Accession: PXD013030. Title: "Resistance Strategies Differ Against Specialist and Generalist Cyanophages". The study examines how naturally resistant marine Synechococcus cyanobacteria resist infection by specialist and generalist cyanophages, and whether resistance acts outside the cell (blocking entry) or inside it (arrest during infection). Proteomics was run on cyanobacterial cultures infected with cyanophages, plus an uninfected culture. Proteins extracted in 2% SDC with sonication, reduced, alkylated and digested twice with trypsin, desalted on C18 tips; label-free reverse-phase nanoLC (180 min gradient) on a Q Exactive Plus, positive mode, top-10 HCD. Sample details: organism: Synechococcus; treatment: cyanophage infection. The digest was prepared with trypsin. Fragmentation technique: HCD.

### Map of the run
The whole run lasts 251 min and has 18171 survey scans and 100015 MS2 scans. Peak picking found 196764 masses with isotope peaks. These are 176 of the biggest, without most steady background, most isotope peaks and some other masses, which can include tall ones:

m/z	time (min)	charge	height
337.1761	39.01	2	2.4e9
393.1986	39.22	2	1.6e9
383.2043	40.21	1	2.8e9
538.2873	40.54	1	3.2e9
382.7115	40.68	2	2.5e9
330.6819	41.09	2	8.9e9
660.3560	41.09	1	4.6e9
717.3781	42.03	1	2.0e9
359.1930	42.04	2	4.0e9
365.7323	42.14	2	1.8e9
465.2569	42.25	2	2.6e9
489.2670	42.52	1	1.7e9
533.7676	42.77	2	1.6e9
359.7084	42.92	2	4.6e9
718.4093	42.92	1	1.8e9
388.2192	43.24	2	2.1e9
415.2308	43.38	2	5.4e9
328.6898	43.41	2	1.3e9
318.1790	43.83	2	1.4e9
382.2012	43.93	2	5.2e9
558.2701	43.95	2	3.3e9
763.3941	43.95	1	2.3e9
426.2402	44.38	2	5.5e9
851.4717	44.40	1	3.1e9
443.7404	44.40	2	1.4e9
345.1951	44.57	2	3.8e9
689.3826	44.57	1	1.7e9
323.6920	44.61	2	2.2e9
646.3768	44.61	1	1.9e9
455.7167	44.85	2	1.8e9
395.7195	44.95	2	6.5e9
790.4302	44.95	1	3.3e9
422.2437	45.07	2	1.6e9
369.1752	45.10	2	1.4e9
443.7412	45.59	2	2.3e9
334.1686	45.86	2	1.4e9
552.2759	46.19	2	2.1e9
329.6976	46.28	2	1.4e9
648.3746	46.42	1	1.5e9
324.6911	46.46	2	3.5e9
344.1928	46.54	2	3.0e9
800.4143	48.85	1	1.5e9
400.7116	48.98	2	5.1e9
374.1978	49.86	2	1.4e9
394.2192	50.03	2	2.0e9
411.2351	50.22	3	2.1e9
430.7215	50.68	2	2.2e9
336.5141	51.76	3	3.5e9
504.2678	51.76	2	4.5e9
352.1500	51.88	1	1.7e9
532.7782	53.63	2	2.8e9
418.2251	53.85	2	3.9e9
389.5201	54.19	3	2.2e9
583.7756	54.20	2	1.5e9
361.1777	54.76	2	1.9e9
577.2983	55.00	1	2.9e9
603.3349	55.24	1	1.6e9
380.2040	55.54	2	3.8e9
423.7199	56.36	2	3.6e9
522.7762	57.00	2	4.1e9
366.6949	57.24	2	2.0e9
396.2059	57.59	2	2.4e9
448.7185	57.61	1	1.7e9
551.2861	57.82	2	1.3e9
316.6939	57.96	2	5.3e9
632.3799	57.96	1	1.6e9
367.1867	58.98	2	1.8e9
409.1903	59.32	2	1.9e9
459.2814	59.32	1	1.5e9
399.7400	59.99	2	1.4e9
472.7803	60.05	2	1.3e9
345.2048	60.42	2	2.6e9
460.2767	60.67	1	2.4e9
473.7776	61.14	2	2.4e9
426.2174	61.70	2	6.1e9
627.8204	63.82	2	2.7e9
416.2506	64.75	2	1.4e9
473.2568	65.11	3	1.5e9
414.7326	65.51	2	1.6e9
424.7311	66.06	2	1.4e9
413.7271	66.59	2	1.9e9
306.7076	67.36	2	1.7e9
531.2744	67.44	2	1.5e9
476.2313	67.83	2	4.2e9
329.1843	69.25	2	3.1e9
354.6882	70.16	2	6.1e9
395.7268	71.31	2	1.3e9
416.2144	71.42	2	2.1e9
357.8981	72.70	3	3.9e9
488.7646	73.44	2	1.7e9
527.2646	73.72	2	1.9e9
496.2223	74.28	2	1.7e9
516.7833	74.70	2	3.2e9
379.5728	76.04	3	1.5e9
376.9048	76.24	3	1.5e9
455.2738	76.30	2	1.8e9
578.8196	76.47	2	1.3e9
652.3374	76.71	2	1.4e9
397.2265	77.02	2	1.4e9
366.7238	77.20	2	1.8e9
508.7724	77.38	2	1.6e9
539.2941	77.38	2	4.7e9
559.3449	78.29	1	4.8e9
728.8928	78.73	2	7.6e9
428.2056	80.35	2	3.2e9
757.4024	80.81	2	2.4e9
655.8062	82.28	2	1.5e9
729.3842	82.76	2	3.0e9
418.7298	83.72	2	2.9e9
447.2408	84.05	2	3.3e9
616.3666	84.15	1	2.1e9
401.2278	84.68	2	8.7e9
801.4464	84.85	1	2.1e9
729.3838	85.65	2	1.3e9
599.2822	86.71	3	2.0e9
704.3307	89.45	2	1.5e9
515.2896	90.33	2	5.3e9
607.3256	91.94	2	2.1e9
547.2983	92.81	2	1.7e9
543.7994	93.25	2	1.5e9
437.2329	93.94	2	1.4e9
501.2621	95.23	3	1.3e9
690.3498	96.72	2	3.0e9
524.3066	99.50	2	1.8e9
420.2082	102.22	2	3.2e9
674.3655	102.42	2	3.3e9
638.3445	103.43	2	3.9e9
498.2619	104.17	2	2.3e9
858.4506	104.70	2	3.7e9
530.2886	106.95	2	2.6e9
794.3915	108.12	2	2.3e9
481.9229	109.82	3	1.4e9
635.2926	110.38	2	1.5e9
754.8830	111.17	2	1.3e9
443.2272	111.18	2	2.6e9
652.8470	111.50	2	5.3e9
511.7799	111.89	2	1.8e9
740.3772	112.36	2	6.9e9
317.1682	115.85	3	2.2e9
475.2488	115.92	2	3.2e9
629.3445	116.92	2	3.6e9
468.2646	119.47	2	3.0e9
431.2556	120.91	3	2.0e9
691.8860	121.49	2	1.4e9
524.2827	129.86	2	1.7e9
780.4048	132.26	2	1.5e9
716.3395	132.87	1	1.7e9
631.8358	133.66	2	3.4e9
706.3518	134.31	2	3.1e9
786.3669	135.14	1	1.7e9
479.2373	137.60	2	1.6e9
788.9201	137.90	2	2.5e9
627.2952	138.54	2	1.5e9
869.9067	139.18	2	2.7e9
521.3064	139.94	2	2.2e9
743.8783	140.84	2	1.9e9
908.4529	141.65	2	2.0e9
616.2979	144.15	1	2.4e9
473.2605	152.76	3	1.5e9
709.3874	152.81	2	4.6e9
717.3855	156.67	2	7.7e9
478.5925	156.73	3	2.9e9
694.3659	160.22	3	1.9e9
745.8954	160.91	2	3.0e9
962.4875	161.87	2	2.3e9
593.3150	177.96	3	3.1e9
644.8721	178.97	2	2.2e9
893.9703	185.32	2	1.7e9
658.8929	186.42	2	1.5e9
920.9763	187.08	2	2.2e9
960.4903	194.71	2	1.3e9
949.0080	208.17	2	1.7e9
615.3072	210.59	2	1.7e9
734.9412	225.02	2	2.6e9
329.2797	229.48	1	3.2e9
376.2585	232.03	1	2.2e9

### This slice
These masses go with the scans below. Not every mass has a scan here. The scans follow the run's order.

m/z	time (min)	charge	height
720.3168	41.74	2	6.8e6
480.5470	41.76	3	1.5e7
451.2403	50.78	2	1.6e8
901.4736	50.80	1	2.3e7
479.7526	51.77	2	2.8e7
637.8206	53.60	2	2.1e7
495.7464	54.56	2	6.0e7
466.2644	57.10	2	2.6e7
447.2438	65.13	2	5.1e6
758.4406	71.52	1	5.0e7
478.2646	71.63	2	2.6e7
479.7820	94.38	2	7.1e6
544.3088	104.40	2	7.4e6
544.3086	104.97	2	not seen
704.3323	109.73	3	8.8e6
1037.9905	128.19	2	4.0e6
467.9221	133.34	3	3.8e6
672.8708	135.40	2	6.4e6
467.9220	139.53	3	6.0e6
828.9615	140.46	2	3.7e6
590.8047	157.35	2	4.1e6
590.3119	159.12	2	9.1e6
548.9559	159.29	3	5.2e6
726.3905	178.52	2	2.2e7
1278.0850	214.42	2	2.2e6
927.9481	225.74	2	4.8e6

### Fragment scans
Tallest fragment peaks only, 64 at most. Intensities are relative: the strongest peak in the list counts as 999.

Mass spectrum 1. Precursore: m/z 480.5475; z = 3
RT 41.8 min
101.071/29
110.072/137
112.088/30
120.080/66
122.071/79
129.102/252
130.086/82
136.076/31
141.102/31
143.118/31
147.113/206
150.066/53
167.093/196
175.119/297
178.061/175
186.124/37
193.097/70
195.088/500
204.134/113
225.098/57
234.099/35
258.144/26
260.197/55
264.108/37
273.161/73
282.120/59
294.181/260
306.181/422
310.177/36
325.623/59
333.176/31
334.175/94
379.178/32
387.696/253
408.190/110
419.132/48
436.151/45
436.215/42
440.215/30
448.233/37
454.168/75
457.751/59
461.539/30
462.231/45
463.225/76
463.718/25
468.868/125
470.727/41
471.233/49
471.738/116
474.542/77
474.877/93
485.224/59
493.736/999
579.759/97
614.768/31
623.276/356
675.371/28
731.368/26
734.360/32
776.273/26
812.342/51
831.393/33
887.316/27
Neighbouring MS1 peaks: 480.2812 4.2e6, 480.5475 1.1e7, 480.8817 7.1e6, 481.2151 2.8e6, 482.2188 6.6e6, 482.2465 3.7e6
Fragment ions: 175.119 = y1 +R | 273.161 = y4 2+ +RVD | 387.696 = y6 2+ +ND | 493.736 = y8 2+ +PD | 579.759 = y10 2+ +GD | 623.276 = y11 2+ +S | 461.539 = y12 3+ +H | 195.088 = b2 +GH | 282.120 = b3 +S | 454.168 = b5 +GD | 485.224 = y8-NH3 2+ | 614.768 = y11-NH3 2+ | 264.108 = b3-H2O | 167.093 = a2 | 474.542 = p-H2O 3+ | 225.098 = internal HS | 110.072 = immonium H | 112.088 = immonium R-NH3 | 474.877 = p-H2O 3+ isotope
Proposed sequence: GHSGDPDNDRVDR, almost certain

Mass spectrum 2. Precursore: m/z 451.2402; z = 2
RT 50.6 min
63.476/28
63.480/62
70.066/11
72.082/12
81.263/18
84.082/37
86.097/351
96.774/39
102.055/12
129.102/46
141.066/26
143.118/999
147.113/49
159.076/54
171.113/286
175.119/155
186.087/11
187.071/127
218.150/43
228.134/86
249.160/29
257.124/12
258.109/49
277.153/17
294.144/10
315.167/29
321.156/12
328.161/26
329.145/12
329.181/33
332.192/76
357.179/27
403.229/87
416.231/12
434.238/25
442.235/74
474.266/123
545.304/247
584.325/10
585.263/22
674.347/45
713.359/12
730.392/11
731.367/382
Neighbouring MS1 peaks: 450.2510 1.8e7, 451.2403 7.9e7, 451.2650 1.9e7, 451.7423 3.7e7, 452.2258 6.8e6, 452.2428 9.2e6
Fragment ions: 147.113 = y1 +K | 218.150 = y2 +A | 332.192 = y3 +N | 403.229 = y4 +A | 474.266 = y5 +A | 545.304 = y6 +A | 674.347 = y7 +E | 731.367 = y8 +G | 171.113 = b2 +GL | 228.134 = b3 +G | 357.179 = b4 +E | 129.102 = y1-H2O | 315.167 = y3-NH3 | 713.359 = y8-H2O | 143.118 = a2 | 329.181 = a4 | 442.235 = p-H2O 2+ | 159.076 = internal GE-CO | 186.087 = internal AN | 187.071 = internal GE | 257.124 = internal AAN | 258.109 = internal GEA | 328.161 = internal AAAN | 329.145 = internal GEAA | 84.082 = immonium K-NH3 | 86.097 = immonium L/I | 102.055 = immonium E
Proposed sequence: GLGEAAANAK, almost certain

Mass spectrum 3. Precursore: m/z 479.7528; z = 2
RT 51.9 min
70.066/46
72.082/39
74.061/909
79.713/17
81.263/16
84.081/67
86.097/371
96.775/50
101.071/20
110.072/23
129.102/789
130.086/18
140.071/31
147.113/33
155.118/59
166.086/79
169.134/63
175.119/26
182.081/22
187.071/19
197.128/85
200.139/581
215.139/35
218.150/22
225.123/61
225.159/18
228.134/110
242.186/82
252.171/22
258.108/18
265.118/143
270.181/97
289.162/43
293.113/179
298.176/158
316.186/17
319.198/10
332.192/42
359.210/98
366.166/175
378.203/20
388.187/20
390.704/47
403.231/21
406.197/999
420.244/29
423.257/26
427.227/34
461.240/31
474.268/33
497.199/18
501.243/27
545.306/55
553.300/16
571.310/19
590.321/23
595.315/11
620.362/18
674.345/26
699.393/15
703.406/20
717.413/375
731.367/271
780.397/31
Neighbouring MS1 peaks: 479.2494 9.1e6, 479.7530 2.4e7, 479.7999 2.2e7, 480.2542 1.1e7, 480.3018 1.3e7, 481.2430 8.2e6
Compared with scan 2, this peptide measures about 57.03 Da heavier. Recurring here: that scan's y1, y2, y3, y4, y5, y6, y7 and y8. Shifted by that mass: scan 2's b2 to 228.134.
Fragment ions: 147.113 = y1 +K | 218.150 = y2 +A | 332.192 = y3 +N | 403.231 = y4 +A | 474.268 = y5 +A | 545.306 = y6 +A | 674.345 = y7 +E | 731.367 = y8 +G | 228.134 = b2 +[Carbamidomethyl]-GL | 129.102 = y1-H2O | 130.086 = y1-NH3 | 200.139 = a2 | 258.108 = internal GEA | 84.081 = immonium K-NH3 | 86.097 = immonium L/I
Proposed sequence: [Carbamidomethyl]-GLGEAAANAK, more likely than not

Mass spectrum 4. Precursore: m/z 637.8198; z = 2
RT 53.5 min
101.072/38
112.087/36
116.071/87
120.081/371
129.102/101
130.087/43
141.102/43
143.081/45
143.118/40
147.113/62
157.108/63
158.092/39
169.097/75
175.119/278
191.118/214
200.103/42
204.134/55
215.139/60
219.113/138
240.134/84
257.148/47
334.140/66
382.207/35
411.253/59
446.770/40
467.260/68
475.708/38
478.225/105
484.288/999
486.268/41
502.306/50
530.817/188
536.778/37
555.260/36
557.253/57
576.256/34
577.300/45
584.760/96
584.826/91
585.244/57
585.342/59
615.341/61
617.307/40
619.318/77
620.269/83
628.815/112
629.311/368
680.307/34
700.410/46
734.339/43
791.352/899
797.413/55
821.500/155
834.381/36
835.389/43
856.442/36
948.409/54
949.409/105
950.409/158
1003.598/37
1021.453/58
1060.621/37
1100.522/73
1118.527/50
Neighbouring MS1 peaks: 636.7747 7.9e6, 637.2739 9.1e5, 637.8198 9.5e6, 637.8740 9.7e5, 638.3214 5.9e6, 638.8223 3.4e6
Fragment ions: 175.119 = y1 +R | 478.225 = y4 +SSE | 791.352 = y7 +PSE | 1118.527 = y10 +LVD | 484.288 = b4 | 797.413 = b7 +PSE | 1100.522 = b10 +SSE | 157.108 = y1-H2O | 158.092 = y1-NH3 | 467.260 = b4-NH3 | 628.815 = p-H2O 2+ | 629.311 = p-NH3 2+ | 112.087 = immonium R-NH3
Proposed sequence: RLVDPSESSER, highly likely

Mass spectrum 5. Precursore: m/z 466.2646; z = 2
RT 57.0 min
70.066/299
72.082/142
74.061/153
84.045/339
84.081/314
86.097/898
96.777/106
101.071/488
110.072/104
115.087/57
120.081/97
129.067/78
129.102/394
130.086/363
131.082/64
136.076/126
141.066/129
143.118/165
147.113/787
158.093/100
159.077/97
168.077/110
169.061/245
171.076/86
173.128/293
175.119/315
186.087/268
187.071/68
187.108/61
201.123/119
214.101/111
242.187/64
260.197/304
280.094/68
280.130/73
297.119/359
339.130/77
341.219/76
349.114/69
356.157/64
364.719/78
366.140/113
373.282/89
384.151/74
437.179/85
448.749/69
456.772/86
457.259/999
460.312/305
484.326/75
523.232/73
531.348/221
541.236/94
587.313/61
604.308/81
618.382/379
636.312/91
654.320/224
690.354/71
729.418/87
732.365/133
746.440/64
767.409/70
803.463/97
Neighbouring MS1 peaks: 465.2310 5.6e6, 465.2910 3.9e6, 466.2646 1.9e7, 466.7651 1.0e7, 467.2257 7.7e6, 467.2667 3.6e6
Fragment ions: 147.113 = y1 +K | 260.197 = y2 +I | 373.282 = y3 +L | 460.312 = y4 +S | 531.348 = y5 +A | 618.382 = y6 +S | 746.440 = y7 +Q | 803.463 = y8 +G | 186.087 = b2 +QG | 129.102 = y1-H2O | 130.086 = y1-NH3 | 242.187 = y2-H2O | 729.418 = y7-NH3 | 364.719 = y7-H2O 2+ | 168.077 = b2-H2O | 169.061 = b2-NH3 | 297.119 = b3-NH3 | 384.151 = b4-NH3 | 541.236 = b6-H2O | 654.320 = b7-H2O | 767.409 = b8-H2O | 101.071 = a1 | 158.093 = a2 | 457.259 = p-H2O 2+ | 131.082 = internal SA-CO | 141.066 = internal SA-H2O | 159.077 = internal SA | 173.128 = internal SL-CO | 201.123 = internal SL | 84.045 = immonium Q-NH3 | 84.081 = immonium K-NH3 | 86.097 = immonium L/I
Proposed sequence: QGQSASLIK, almost certain

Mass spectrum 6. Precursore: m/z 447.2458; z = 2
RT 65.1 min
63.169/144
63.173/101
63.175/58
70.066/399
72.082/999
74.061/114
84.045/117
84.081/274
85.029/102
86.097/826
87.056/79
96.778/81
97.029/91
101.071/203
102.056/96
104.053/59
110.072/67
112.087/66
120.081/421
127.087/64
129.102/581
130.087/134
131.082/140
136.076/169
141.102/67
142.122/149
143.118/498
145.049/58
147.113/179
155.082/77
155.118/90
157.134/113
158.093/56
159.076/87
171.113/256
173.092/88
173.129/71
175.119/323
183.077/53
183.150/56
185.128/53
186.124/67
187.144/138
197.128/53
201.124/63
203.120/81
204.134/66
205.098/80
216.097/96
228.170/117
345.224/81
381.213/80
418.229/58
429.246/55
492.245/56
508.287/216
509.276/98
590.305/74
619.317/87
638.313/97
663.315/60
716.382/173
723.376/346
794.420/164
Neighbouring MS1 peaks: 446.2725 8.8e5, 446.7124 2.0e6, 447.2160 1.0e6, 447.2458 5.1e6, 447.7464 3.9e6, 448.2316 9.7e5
Fragment ions: 175.119 = y1 +R | 345.224 = y3 +GI | 508.287 = y4 +Y | 723.376 = y6 +SQ | 794.420 = y7 +A | 171.113 = b2 +VA | 158.093 = y1-NH3 | 619.317 = y5-NH3 | 143.118 = a2 | 72.082 = immonium V | 84.045 = immonium Q-NH3 | 86.097 = immonium L/I | 101.071 = immonium Q | 112.087 = immonium R-NH3 | 136.076 = immonium Y
Proposed sequence: VASQYGIR, highly likely

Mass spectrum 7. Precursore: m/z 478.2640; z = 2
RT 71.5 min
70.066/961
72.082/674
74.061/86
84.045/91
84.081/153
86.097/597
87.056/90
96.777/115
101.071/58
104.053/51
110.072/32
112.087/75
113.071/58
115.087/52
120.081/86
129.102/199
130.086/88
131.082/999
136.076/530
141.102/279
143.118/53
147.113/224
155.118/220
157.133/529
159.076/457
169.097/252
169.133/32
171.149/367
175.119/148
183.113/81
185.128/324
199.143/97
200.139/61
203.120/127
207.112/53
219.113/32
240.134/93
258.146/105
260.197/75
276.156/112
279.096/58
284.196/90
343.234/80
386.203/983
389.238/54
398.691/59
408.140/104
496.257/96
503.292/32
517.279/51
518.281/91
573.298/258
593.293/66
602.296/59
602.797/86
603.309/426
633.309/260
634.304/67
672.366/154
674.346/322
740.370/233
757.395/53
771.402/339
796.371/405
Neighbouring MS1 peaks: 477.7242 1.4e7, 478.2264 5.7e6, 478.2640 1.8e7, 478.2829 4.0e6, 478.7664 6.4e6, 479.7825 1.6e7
Fragment ions: 175.119 = y1 +R | 603.309 = y5 | 674.346 = y6 +A | 771.402 = y7 +P | 386.203 = y7 2+ | 185.128 = b2 +AI | 157.133 = a2 | 141.102 = internal PA-CO | 169.097 = internal PA | 240.134 = internal PAA | 70.066 = immonium P | 72.082 = immonium V | 84.045 = immonium E-H2O | 86.097 = immonium L/I | 112.087 = immonium R-NH3
Proposed sequence: AIPAAEVER, highly likely

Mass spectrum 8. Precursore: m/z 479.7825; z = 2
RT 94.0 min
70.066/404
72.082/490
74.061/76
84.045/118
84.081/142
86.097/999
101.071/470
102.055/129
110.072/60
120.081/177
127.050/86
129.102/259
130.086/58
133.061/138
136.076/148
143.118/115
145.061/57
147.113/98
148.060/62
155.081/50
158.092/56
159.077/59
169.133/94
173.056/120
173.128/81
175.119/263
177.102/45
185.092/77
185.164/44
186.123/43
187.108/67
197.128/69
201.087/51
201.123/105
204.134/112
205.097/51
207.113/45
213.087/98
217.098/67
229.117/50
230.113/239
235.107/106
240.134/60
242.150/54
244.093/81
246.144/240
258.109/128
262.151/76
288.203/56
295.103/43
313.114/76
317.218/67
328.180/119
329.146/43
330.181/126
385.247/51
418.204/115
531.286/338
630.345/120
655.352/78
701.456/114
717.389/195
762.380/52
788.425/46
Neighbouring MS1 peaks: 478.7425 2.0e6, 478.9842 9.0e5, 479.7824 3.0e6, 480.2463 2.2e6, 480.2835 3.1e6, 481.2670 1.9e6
Fragment ions: 147.113 = y1 +K | 204.134 = y2 +G | 317.218 = y3 +I | 701.456 = y7 | 258.109 = b2 +[Carbamidomethyl]-AE | 329.146 = b3 +A | 129.102 = y1-H2O | 130.086 = y1-NH3 | 186.123 = y2-H2O | 187.108 = y2-NH3 | 101.071 = a1 | 230.113 = a2 | 385.247 = internal AVTL | 72.082 = immonium V | 74.061 = immonium T | 84.045 = immonium E-H2O | 84.081 = immonium K-NH3 | 86.097 = immonium L/I | 102.055 = immonium E
Proposed sequence: [Carbamidomethyl]-AEAVTLIGK, about even or AE[Carbamidomethyl]AVTLIGK, less likely
The doubt is over which residue is modified.

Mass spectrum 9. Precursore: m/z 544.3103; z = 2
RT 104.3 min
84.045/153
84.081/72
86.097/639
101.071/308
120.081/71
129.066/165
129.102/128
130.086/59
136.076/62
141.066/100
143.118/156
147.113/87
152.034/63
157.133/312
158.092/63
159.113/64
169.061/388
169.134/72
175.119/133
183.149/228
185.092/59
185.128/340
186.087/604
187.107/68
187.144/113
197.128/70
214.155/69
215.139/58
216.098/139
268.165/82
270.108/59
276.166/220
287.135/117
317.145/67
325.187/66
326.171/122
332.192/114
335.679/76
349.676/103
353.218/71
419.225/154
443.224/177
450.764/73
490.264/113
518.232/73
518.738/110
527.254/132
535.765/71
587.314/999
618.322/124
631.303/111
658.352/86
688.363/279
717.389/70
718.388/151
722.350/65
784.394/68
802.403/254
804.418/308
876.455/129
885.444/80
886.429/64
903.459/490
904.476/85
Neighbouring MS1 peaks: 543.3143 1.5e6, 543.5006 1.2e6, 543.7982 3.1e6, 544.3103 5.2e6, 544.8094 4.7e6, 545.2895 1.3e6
Fragment ions: 175.119 = y1 +R | 276.166 = y2 +T | 490.264 = y4 +VD | 618.322 = y5 +Q | 717.389 = y6 +V | 804.418 = y7 +S | 185.128 = b2 +AL | 158.092 = y1-NH3 | 353.218 = b4-H2O | 157.133 = a2 | 84.045 = immonium Q-NH3 | 86.097 = immonium L/I | 101.071 = immonium Q
Proposed sequence: ALVSVQVDTR, almost certain

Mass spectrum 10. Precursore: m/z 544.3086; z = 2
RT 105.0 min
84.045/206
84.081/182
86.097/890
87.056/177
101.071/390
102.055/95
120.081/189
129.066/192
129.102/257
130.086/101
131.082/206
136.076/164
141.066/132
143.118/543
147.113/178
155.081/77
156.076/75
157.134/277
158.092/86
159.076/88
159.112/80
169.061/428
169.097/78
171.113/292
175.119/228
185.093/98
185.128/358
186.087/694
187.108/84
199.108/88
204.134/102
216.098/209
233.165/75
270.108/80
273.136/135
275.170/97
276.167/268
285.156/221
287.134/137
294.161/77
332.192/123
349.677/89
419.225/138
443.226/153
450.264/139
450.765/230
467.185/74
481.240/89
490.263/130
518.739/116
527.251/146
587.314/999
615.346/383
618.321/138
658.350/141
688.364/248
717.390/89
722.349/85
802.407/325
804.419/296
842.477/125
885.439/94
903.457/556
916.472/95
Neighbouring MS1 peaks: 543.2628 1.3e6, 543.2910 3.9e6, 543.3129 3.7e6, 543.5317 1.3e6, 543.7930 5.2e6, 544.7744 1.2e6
Same precursor as scan 9. Recurring here: that scan's b2, y1, y2, y4, y5, y6 and y7.
Fragment ions: 175.119 = y1 +R | 276.167 = y2 +T | 490.263 = y4 +VD | 618.321 = y5 +Q | 717.390 = y6 +V | 804.419 = y7 +S | 185.128 = b2 +AL | 158.092 = y1-NH3 | 157.134 = a2 | 84.045 = immonium Q-NH3 | 86.097 = immonium L/I | 101.071 = immonium Q
Proposed sequence: ALVSVQVDTR, almost certain

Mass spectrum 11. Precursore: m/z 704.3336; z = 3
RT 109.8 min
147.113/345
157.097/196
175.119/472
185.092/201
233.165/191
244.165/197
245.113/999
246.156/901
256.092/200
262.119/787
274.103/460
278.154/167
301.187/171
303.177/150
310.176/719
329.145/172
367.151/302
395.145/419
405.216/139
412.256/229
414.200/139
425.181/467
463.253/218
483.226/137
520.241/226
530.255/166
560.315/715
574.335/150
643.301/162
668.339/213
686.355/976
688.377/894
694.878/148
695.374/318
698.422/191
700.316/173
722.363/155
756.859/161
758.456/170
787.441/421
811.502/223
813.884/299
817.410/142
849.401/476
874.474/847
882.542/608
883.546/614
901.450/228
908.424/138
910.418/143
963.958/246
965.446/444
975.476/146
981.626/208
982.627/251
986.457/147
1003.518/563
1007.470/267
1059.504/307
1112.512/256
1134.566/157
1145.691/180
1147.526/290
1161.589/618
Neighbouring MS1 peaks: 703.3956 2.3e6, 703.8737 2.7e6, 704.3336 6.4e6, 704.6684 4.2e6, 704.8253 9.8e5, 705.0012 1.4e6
Fragment ions: 147.113 = y1 +K | 722.363 = y6 | 908.424 = y8 +GE | 965.446 = y9 +G | 483.226 = y9 2+ | 1112.512 = y10 +F | 700.316 = y13 2+ +ESA | 756.859 = y14 2+ +L | 813.884 = y15 2+ +N | 849.401 = y16 2+ +A | 963.958 = y18 2+ +TQ | 1007.470 = y19 2+ +S | 185.092 = b2 +PS | 414.200 = b4 +TQ | 901.450 = y9-CH4SO | 975.476 = y19-CH4SO 2+ | 910.418 = b9-H2O | 157.097 = a2
Proposed sequence: PSTQANLESAFGGESM[Oxidation]ANRK, almost certain

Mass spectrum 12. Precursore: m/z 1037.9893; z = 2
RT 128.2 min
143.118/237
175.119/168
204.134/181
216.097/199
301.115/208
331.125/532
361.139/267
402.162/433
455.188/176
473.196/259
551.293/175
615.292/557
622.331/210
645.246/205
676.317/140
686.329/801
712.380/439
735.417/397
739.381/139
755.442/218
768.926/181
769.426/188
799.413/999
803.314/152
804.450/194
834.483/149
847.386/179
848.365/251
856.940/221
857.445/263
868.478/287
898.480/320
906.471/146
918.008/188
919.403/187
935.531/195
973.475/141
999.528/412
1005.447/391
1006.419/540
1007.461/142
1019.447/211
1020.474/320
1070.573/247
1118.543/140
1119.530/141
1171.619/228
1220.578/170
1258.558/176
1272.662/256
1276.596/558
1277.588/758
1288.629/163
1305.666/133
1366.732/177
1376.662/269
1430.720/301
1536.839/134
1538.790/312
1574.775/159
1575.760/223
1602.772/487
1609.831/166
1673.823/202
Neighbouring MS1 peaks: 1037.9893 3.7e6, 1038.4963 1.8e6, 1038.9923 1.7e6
Fragment ions: 898.480 = y8 | 999.528 = y9 +T | 1070.573 = y10 +A | 1171.619 = y11 +T | 1272.662 = y12 +T | 1430.720 = y14 +GT | 1602.772 = y16 +GD | 1673.823 = y17 +A | 216.097 = b2 +TN | 331.125 = b3 +D | 402.162 = b4 +A | 473.196 = b5 +A | 645.246 = b7 +GD | 803.314 = b9 +GT | 455.188 = b5-H2O | 301.115 = internal NDA
Proposed sequence: TNDAAGDGTTTATELAHAMVK, more likely than not

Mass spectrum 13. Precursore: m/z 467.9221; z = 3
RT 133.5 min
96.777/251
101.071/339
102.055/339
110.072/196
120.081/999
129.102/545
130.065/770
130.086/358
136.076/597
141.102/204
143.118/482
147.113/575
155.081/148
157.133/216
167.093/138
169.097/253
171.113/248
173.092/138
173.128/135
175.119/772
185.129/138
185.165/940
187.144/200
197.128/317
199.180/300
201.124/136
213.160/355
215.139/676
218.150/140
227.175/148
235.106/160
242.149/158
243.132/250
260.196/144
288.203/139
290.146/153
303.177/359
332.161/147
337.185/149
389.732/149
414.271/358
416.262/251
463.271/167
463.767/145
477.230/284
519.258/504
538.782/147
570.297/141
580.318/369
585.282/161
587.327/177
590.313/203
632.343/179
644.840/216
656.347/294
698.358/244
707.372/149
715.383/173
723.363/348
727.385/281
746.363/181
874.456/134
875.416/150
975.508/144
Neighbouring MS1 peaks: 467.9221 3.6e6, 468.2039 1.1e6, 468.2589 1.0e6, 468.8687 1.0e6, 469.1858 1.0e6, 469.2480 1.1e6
Fragment ions: 147.113 = y1 +K | 260.196 = y2 +I | 414.271 = y4 +PG | 389.732 = y7 2+ +H[Carbamidomethyl]AV | 463.271 = y8 2+ +F | 580.318 = y10 2+ +AY | 644.840 = y11 2+ +E | 243.132 = b2 +LE | 477.230 = b4 +AY | 129.102 = y1-H2O | 130.086 = y1-NH3 | 215.139 = a2 | 102.055 = immonium E | 110.072 = immonium H | 120.081 = immonium F | 136.076 = immonium Y
Proposed sequence: LEAYFH[Carbamidomethyl]AVPGIK, more likely than not

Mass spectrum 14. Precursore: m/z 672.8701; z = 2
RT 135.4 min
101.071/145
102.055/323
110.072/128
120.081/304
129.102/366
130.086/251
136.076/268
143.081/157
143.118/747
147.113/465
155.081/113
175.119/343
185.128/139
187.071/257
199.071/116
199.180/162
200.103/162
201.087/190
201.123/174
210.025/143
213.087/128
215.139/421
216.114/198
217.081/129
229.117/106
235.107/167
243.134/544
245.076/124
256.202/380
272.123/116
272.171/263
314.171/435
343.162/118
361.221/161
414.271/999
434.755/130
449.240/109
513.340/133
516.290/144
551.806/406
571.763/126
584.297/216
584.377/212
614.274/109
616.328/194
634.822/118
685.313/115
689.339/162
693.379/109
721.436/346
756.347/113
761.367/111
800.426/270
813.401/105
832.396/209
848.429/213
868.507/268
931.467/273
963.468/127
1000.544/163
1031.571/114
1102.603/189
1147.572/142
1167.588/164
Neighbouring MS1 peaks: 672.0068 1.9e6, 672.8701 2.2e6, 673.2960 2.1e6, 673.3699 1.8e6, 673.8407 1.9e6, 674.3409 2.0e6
Fragment ions: 147.113 = y1 +K | 414.271 = y4 +PGI | 513.340 = y5 +V | 584.377 = y6 +A | 721.436 = y7 +H | 361.221 = y7 2+ | 868.507 = y8 +F | 434.755 = y8 2+ | 1031.571 = y9 +Y | 516.290 = y9 2+ | 1102.603 = y10 +A | 551.806 = y10 2+ | 616.328 = y11 2+ +E | 243.134 = b2 +LE | 314.171 = b3 +A | 761.367 = b6 +YFH | 832.396 = b7 +A | 931.467 = b8 +V | 129.102 = y1-H2O | 130.086 = y1-NH3 | 215.139 = a2 | 155.081 = internal PG | 201.087 = internal EA | 235.107 = internal AY | 102.055 = immonium E | 110.072 = immonium H | 120.081 = immonium F | 136.076 = immonium Y
Proposed sequence: LEAYFHAVPGIK, more likely than not or LEAYFHAVPGLK, less likely
These differ only by I and L, which have the same mass.

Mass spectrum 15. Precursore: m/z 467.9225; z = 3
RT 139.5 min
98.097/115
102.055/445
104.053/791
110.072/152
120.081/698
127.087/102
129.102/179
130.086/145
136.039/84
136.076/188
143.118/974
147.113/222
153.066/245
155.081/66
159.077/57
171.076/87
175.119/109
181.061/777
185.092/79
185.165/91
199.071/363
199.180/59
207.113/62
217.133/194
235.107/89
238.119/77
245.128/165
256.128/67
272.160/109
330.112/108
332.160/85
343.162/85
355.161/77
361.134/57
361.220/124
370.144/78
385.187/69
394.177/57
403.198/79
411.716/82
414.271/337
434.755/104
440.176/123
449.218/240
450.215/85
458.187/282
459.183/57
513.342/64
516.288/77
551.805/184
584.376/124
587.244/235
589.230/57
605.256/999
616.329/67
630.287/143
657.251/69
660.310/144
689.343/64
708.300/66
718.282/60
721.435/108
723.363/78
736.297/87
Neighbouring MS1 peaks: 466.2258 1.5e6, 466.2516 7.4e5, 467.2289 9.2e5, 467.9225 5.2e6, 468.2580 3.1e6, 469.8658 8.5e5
Fragment ions: 147.113 = y1 +K | 414.271 = y4 +PGI | 513.342 = y5 +V | 584.376 = y6 +A | 721.435 = y7 +H | 361.220 = y7 2+ | 434.755 = y8 2+ +F | 516.288 = y9 2+ +Y | 551.805 = y10 2+ +A | 616.329 = y11 2+ +E | 129.102 = y1-H2O | 130.086 = y1-NH3 | 143.118 = a1 | 272.160 = a2 | 102.055 = immonium E | 110.072 = immonium H | 120.081 = immonium F | 136.076 = immonium Y
Proposed sequence: [Carbamidomethyl]-LEAYFHAVPGIK, highly likely

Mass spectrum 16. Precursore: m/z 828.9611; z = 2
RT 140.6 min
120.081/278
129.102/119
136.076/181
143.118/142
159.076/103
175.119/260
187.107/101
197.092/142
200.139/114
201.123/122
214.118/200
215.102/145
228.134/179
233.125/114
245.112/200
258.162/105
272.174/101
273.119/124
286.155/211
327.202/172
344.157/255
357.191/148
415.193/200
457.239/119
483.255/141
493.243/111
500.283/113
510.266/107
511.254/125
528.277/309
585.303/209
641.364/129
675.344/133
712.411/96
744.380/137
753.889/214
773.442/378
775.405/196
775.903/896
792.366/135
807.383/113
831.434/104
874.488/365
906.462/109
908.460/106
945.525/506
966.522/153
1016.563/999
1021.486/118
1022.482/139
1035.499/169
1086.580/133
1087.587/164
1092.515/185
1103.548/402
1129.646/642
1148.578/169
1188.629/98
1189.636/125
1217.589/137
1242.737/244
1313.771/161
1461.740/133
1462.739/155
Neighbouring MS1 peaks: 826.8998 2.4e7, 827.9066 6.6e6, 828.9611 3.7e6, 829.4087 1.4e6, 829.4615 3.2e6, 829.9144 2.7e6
Fragment ions: 773.442 = y7 | 874.488 = y8 +T | 945.525 = y9 +A | 1016.563 = y10 +A | 1129.646 = y11 +I | 1242.737 = y12 +L | 1313.771 = y13 +A | 159.076 = b2 +AS | 344.157 = b4 +GQ | 415.193 = b5 +A | 528.277 = b6 +L | 641.364 = b7 +I | 129.102 = y1-H2O | 510.266 = b6-H2O | 511.254 = b6-NH3 | 500.283 = a6 | 273.119 = internal SGQ
Proposed sequence: ASGQALIAATPVTDTIK, almost certain

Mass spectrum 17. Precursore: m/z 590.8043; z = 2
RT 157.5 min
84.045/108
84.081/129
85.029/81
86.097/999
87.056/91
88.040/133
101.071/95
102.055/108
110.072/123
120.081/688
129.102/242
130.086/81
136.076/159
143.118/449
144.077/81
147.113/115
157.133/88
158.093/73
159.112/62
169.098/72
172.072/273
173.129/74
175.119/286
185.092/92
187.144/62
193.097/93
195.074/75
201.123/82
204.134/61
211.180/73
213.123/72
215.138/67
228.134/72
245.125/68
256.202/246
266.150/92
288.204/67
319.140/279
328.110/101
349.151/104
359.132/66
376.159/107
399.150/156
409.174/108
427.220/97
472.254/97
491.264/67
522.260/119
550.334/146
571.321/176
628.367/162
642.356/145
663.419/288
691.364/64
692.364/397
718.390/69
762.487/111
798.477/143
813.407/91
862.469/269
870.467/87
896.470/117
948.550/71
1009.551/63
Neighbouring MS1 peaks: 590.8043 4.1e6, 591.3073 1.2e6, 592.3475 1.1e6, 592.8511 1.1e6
Fragment ions: 147.113 = y1 +K | 409.174 = y3 +M[Oxidation]D | 522.260 = y4 +L | 692.364 = y6 +GI | 862.469 = y8 +GI | 172.072 = b2 +NG | 319.140 = b3 +F | 376.159 = b4 +G | 129.102 = y1-H2O | 130.086 = y1-NH3 | 628.367 = y6-CH4SO | 798.477 = y8-CH4SO | 359.132 = b4-NH3 | 87.056 = a1 | 144.077 = a2 | 228.134 = internal GIG | 84.081 = immonium K-NH3 | 86.097 = immonium L/I | 88.040 = immonium D | 120.081 = immonium F
Proposed sequence: NGFGIGILM[Oxidation]DK, almost certain

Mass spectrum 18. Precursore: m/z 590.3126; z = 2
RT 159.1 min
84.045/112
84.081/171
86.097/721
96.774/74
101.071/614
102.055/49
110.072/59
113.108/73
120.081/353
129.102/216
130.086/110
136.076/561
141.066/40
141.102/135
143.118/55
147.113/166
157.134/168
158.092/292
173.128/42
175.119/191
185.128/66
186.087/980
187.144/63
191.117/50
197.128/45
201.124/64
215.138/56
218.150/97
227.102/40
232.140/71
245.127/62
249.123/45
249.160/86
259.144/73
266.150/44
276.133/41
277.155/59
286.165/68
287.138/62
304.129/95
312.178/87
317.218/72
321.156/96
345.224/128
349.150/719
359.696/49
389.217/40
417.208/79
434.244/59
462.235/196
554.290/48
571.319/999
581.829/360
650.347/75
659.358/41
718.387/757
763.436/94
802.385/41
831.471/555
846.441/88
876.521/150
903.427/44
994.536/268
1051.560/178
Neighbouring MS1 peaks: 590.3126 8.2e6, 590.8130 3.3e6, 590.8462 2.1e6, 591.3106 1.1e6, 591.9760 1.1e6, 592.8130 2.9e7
Fragment ions: 175.119 = y1 +R | 232.140 = y2 +G | 345.224 = y3 +I | 571.319 = y5 +PE | 286.165 = y5 2+ | 718.387 = y6 +F | 359.696 = y6 2+ | 831.471 = y7 +L | 994.536 = y8 +Y | 1051.560 = y9 +G | 186.087 = b2 +[Carbamidomethyl]-AG | 349.150 = b3 +Y | 462.235 = b4 +L | 554.290 = y5-NH3 | 277.155 = y5-H2O 2+ | 101.071 = a1 | 158.092 = a2 | 321.156 = a3 | 227.102 = internal PE | 245.127 = internal FP | 84.045 = immonium E-H2O | 86.097 = immonium L/I | 102.055 = immonium E | 120.081 = immonium F | 136.076 = immonium Y
Proposed sequence: [Carbamidomethyl]-AGYLFPEIGR, highly likely

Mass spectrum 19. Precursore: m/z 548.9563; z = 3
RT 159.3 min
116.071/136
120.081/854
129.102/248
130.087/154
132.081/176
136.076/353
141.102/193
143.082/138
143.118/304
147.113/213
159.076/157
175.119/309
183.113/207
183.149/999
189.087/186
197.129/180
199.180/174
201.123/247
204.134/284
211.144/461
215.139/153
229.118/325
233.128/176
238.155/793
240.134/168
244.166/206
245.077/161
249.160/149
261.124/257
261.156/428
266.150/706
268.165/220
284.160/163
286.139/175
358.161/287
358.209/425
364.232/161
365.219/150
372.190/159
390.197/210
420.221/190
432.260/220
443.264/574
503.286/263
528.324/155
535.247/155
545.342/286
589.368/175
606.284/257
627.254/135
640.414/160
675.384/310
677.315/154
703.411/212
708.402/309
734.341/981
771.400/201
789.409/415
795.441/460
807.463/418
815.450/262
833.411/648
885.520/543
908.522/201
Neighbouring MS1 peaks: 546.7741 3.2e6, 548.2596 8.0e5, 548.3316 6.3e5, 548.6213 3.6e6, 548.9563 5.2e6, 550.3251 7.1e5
Fragment ions: 147.113 = y1 +K | 204.134 = y2 +G | 261.156 = y3 +G | 390.197 = y4 +E | 503.286 = y5 +I | 201.123 = b2 +SL | 129.102 = y1-H2O | 130.087 = y1-NH3 | 372.190 = y4-H2O | 183.113 = b2-H2O | 240.134 = b3-H2O
Proposed sequence: SLGN[Deamidated]VVDPM[Oxidation]VIIEGGK, more likely than not

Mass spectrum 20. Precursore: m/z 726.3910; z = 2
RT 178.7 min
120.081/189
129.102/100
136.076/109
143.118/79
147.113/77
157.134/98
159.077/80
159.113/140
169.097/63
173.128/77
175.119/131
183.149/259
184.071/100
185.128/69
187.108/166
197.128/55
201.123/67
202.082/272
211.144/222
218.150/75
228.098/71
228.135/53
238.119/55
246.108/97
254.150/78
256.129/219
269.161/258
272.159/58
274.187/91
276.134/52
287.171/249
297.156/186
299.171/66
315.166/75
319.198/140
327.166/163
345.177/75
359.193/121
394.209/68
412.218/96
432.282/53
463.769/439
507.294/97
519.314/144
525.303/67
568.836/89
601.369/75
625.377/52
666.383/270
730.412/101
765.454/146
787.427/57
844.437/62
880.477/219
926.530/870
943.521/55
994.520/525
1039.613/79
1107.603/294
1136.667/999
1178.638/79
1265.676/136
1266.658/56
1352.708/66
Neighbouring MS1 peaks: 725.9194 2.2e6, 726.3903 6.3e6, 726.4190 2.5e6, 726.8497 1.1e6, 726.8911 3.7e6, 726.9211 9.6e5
Fragment ions: 147.113 = y1 +K | 218.150 = y2 +A | 319.198 = y3 +T | 432.282 = y4 +L | 519.314 = y5 +S | 666.383 = y6 +F | 765.454 = y7 +V | 880.477 = y8 +D | 994.520 = y9 +N | 1107.603 = y10 +L | 1178.638 = y11 +A | 1265.676 = y12 +S | 1352.708 = y13 +S | 187.108 = b2 +VS | 345.177 = b4 +SA | 129.102 = y1-H2O | 201.123 = y2-NH3 | 169.097 = b2-H2O | 256.129 = b3-H2O | 327.166 = b4-H2O | 159.113 = a2 | 228.098 = internal SSA-H2O | 246.108 = internal SSA | 254.150 = internal SAL-H2O | 272.159 = internal SAL | 299.171 = internal ALN | 359.193 = internal SSAL | 120.081 = immonium F
Proposed sequence: VSSALNDVFSLTAK, almost certain
Likely co-fragmented peptide: GGSLPLPVEVVEVR (2+), giving 175.119 = y1 | 202.082 = b3 | 274.187 = y2 | 315.166 = b4 | 412.218 = b5 | 525.303 = b6 | 601.369 = y5 | 730.412 = y6 | 926.530 = y8 | 1039.613 = y9 | 1136.667 = y10

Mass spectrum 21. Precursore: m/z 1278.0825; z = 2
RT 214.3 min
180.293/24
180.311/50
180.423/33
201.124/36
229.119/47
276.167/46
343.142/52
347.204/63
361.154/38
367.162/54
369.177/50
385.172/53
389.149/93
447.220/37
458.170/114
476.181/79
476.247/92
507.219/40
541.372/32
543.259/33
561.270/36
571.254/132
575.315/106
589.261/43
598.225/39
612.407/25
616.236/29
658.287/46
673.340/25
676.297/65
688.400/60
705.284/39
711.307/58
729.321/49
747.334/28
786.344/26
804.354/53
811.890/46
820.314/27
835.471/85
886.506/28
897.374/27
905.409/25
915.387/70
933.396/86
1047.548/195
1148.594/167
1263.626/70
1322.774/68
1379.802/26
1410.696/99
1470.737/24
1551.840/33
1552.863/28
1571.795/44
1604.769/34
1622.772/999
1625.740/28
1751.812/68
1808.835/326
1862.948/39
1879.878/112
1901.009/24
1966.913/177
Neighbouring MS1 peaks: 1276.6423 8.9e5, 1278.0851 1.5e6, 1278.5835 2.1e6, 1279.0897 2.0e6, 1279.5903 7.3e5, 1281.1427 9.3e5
Fragment ions: 276.167 = y2 +TR | 347.204 = y3 +A | 476.247 = y4 +E | 575.315 = y5 +V | 688.400 = y6 +I | 835.471 = y7 +F | 1047.548 = y9 +PD | 1148.594 = y10 +T | 1263.626 = y11 +D | 1410.696 = y12 +F | 1622.772 = y14 +PD | 811.890 = y14 2+ | 1751.812 = y15 +E | 1808.835 = y16 +G | 1879.878 = y17 +A | 1966.913 = y18 +S | 229.119 = b2 +DI | 389.149 = b3 +C[Carbamidomethyl] | 476.181 = b4 +S | 589.261 = b5 +L | 676.297 = b6 +S | 747.334 = b7 +A | 804.354 = b8 +G | 933.396 = b9 +E | 1604.769 = y14-H2O | 458.170 = b4-H2O | 571.254 = b5-H2O | 658.287 = b6-H2O | 729.321 = b7-H2O | 786.344 = b8-H2O | 915.387 = b9-H2O | 201.124 = a2 | 361.154 = a3 | 561.270 = a5 | 905.409 = a9
Proposed sequence: DIC[Carbamidomethyl]SLSAGEPDFDTPDFIVEATR, almost certain

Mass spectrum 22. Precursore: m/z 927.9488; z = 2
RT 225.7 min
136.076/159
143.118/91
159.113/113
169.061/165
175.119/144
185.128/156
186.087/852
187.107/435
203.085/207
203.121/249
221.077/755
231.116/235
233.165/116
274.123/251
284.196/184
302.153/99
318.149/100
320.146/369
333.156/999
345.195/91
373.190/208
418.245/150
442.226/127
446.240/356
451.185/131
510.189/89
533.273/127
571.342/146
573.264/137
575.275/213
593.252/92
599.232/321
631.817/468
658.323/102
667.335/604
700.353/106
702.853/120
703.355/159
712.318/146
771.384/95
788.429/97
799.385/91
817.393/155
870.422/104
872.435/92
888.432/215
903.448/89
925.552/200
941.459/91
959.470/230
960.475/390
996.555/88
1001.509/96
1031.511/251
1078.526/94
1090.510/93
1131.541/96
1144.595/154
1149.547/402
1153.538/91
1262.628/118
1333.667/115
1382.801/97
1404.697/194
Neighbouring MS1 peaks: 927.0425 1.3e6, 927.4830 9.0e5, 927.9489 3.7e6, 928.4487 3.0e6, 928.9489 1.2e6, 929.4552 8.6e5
Fragment ions: 221.077 = y2 +SD | 320.146 = y3 +V | 451.185 = y4 +M | 593.252 = y6 +AA | 186.087 = b2 +GQ | 333.156 = b3 +F | 446.240 = b4 +I | 533.273 = b5 +S | 1149.547 = b11 | 1262.628 = b12 +L | 1333.667 = b13 +A | 1404.697 = b14 +A | 169.061 = b2-NH3 | 1131.541 = b11-H2O | 418.245 = a4 | 274.123 = internal AAM | 302.153 = internal AMV | 318.149 = internal MVS | 373.190 = internal AAMV
Proposed sequence: GQFISTSEIDALAAMVSD, almost certain

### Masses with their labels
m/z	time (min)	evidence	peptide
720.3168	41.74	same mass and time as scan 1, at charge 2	GHSGDPDNDRVDR
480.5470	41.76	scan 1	GHSGDPDNDRVDR
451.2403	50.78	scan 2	GLGEAAANAK
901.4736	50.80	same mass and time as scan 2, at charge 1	GLGEAAANAK
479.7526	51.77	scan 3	[Carbamidomethyl]-GLGEAAANAK (uncertain)
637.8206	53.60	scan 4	RLVDPSESSER
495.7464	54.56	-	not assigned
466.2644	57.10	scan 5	QGQSASLIK
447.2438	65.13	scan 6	VASQYGIR
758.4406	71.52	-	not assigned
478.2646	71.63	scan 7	AIPAAEVER
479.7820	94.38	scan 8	[Carbamidomethyl]-AEAVTLIGK (uncertain)
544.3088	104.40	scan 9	ALVSVQVDTR
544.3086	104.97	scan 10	ALVSVQVDTR
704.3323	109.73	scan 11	PSTQANLESAFGGESM[Oxidation]ANRK
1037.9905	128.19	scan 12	TNDAAGDGTTTATELAHAMVK (uncertain)
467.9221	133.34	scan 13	LEAYFH[Carbamidomethyl]AVPGIK (uncertain)
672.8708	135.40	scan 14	LEAYFHAVPGIK (I or L uncertain)
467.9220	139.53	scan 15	[Carbamidomethyl]-LEAYFHAVPGIK
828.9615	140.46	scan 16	ASGQALIAATPVTDTIK
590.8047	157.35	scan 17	NGFGIGILM[Oxidation]DK
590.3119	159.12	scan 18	[Carbamidomethyl]-AGYLFPEIGR
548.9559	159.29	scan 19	SLGN[Deamidated]VVDPM[Oxidation]VIIEGGK (uncertain)
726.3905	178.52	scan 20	VSSALNDVFSLTAK
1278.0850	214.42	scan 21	DIC[Carbamidomethyl]SLSAGEPDFDTPDFIVEATR
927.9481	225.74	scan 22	GQFISTSEIDALAAMVSD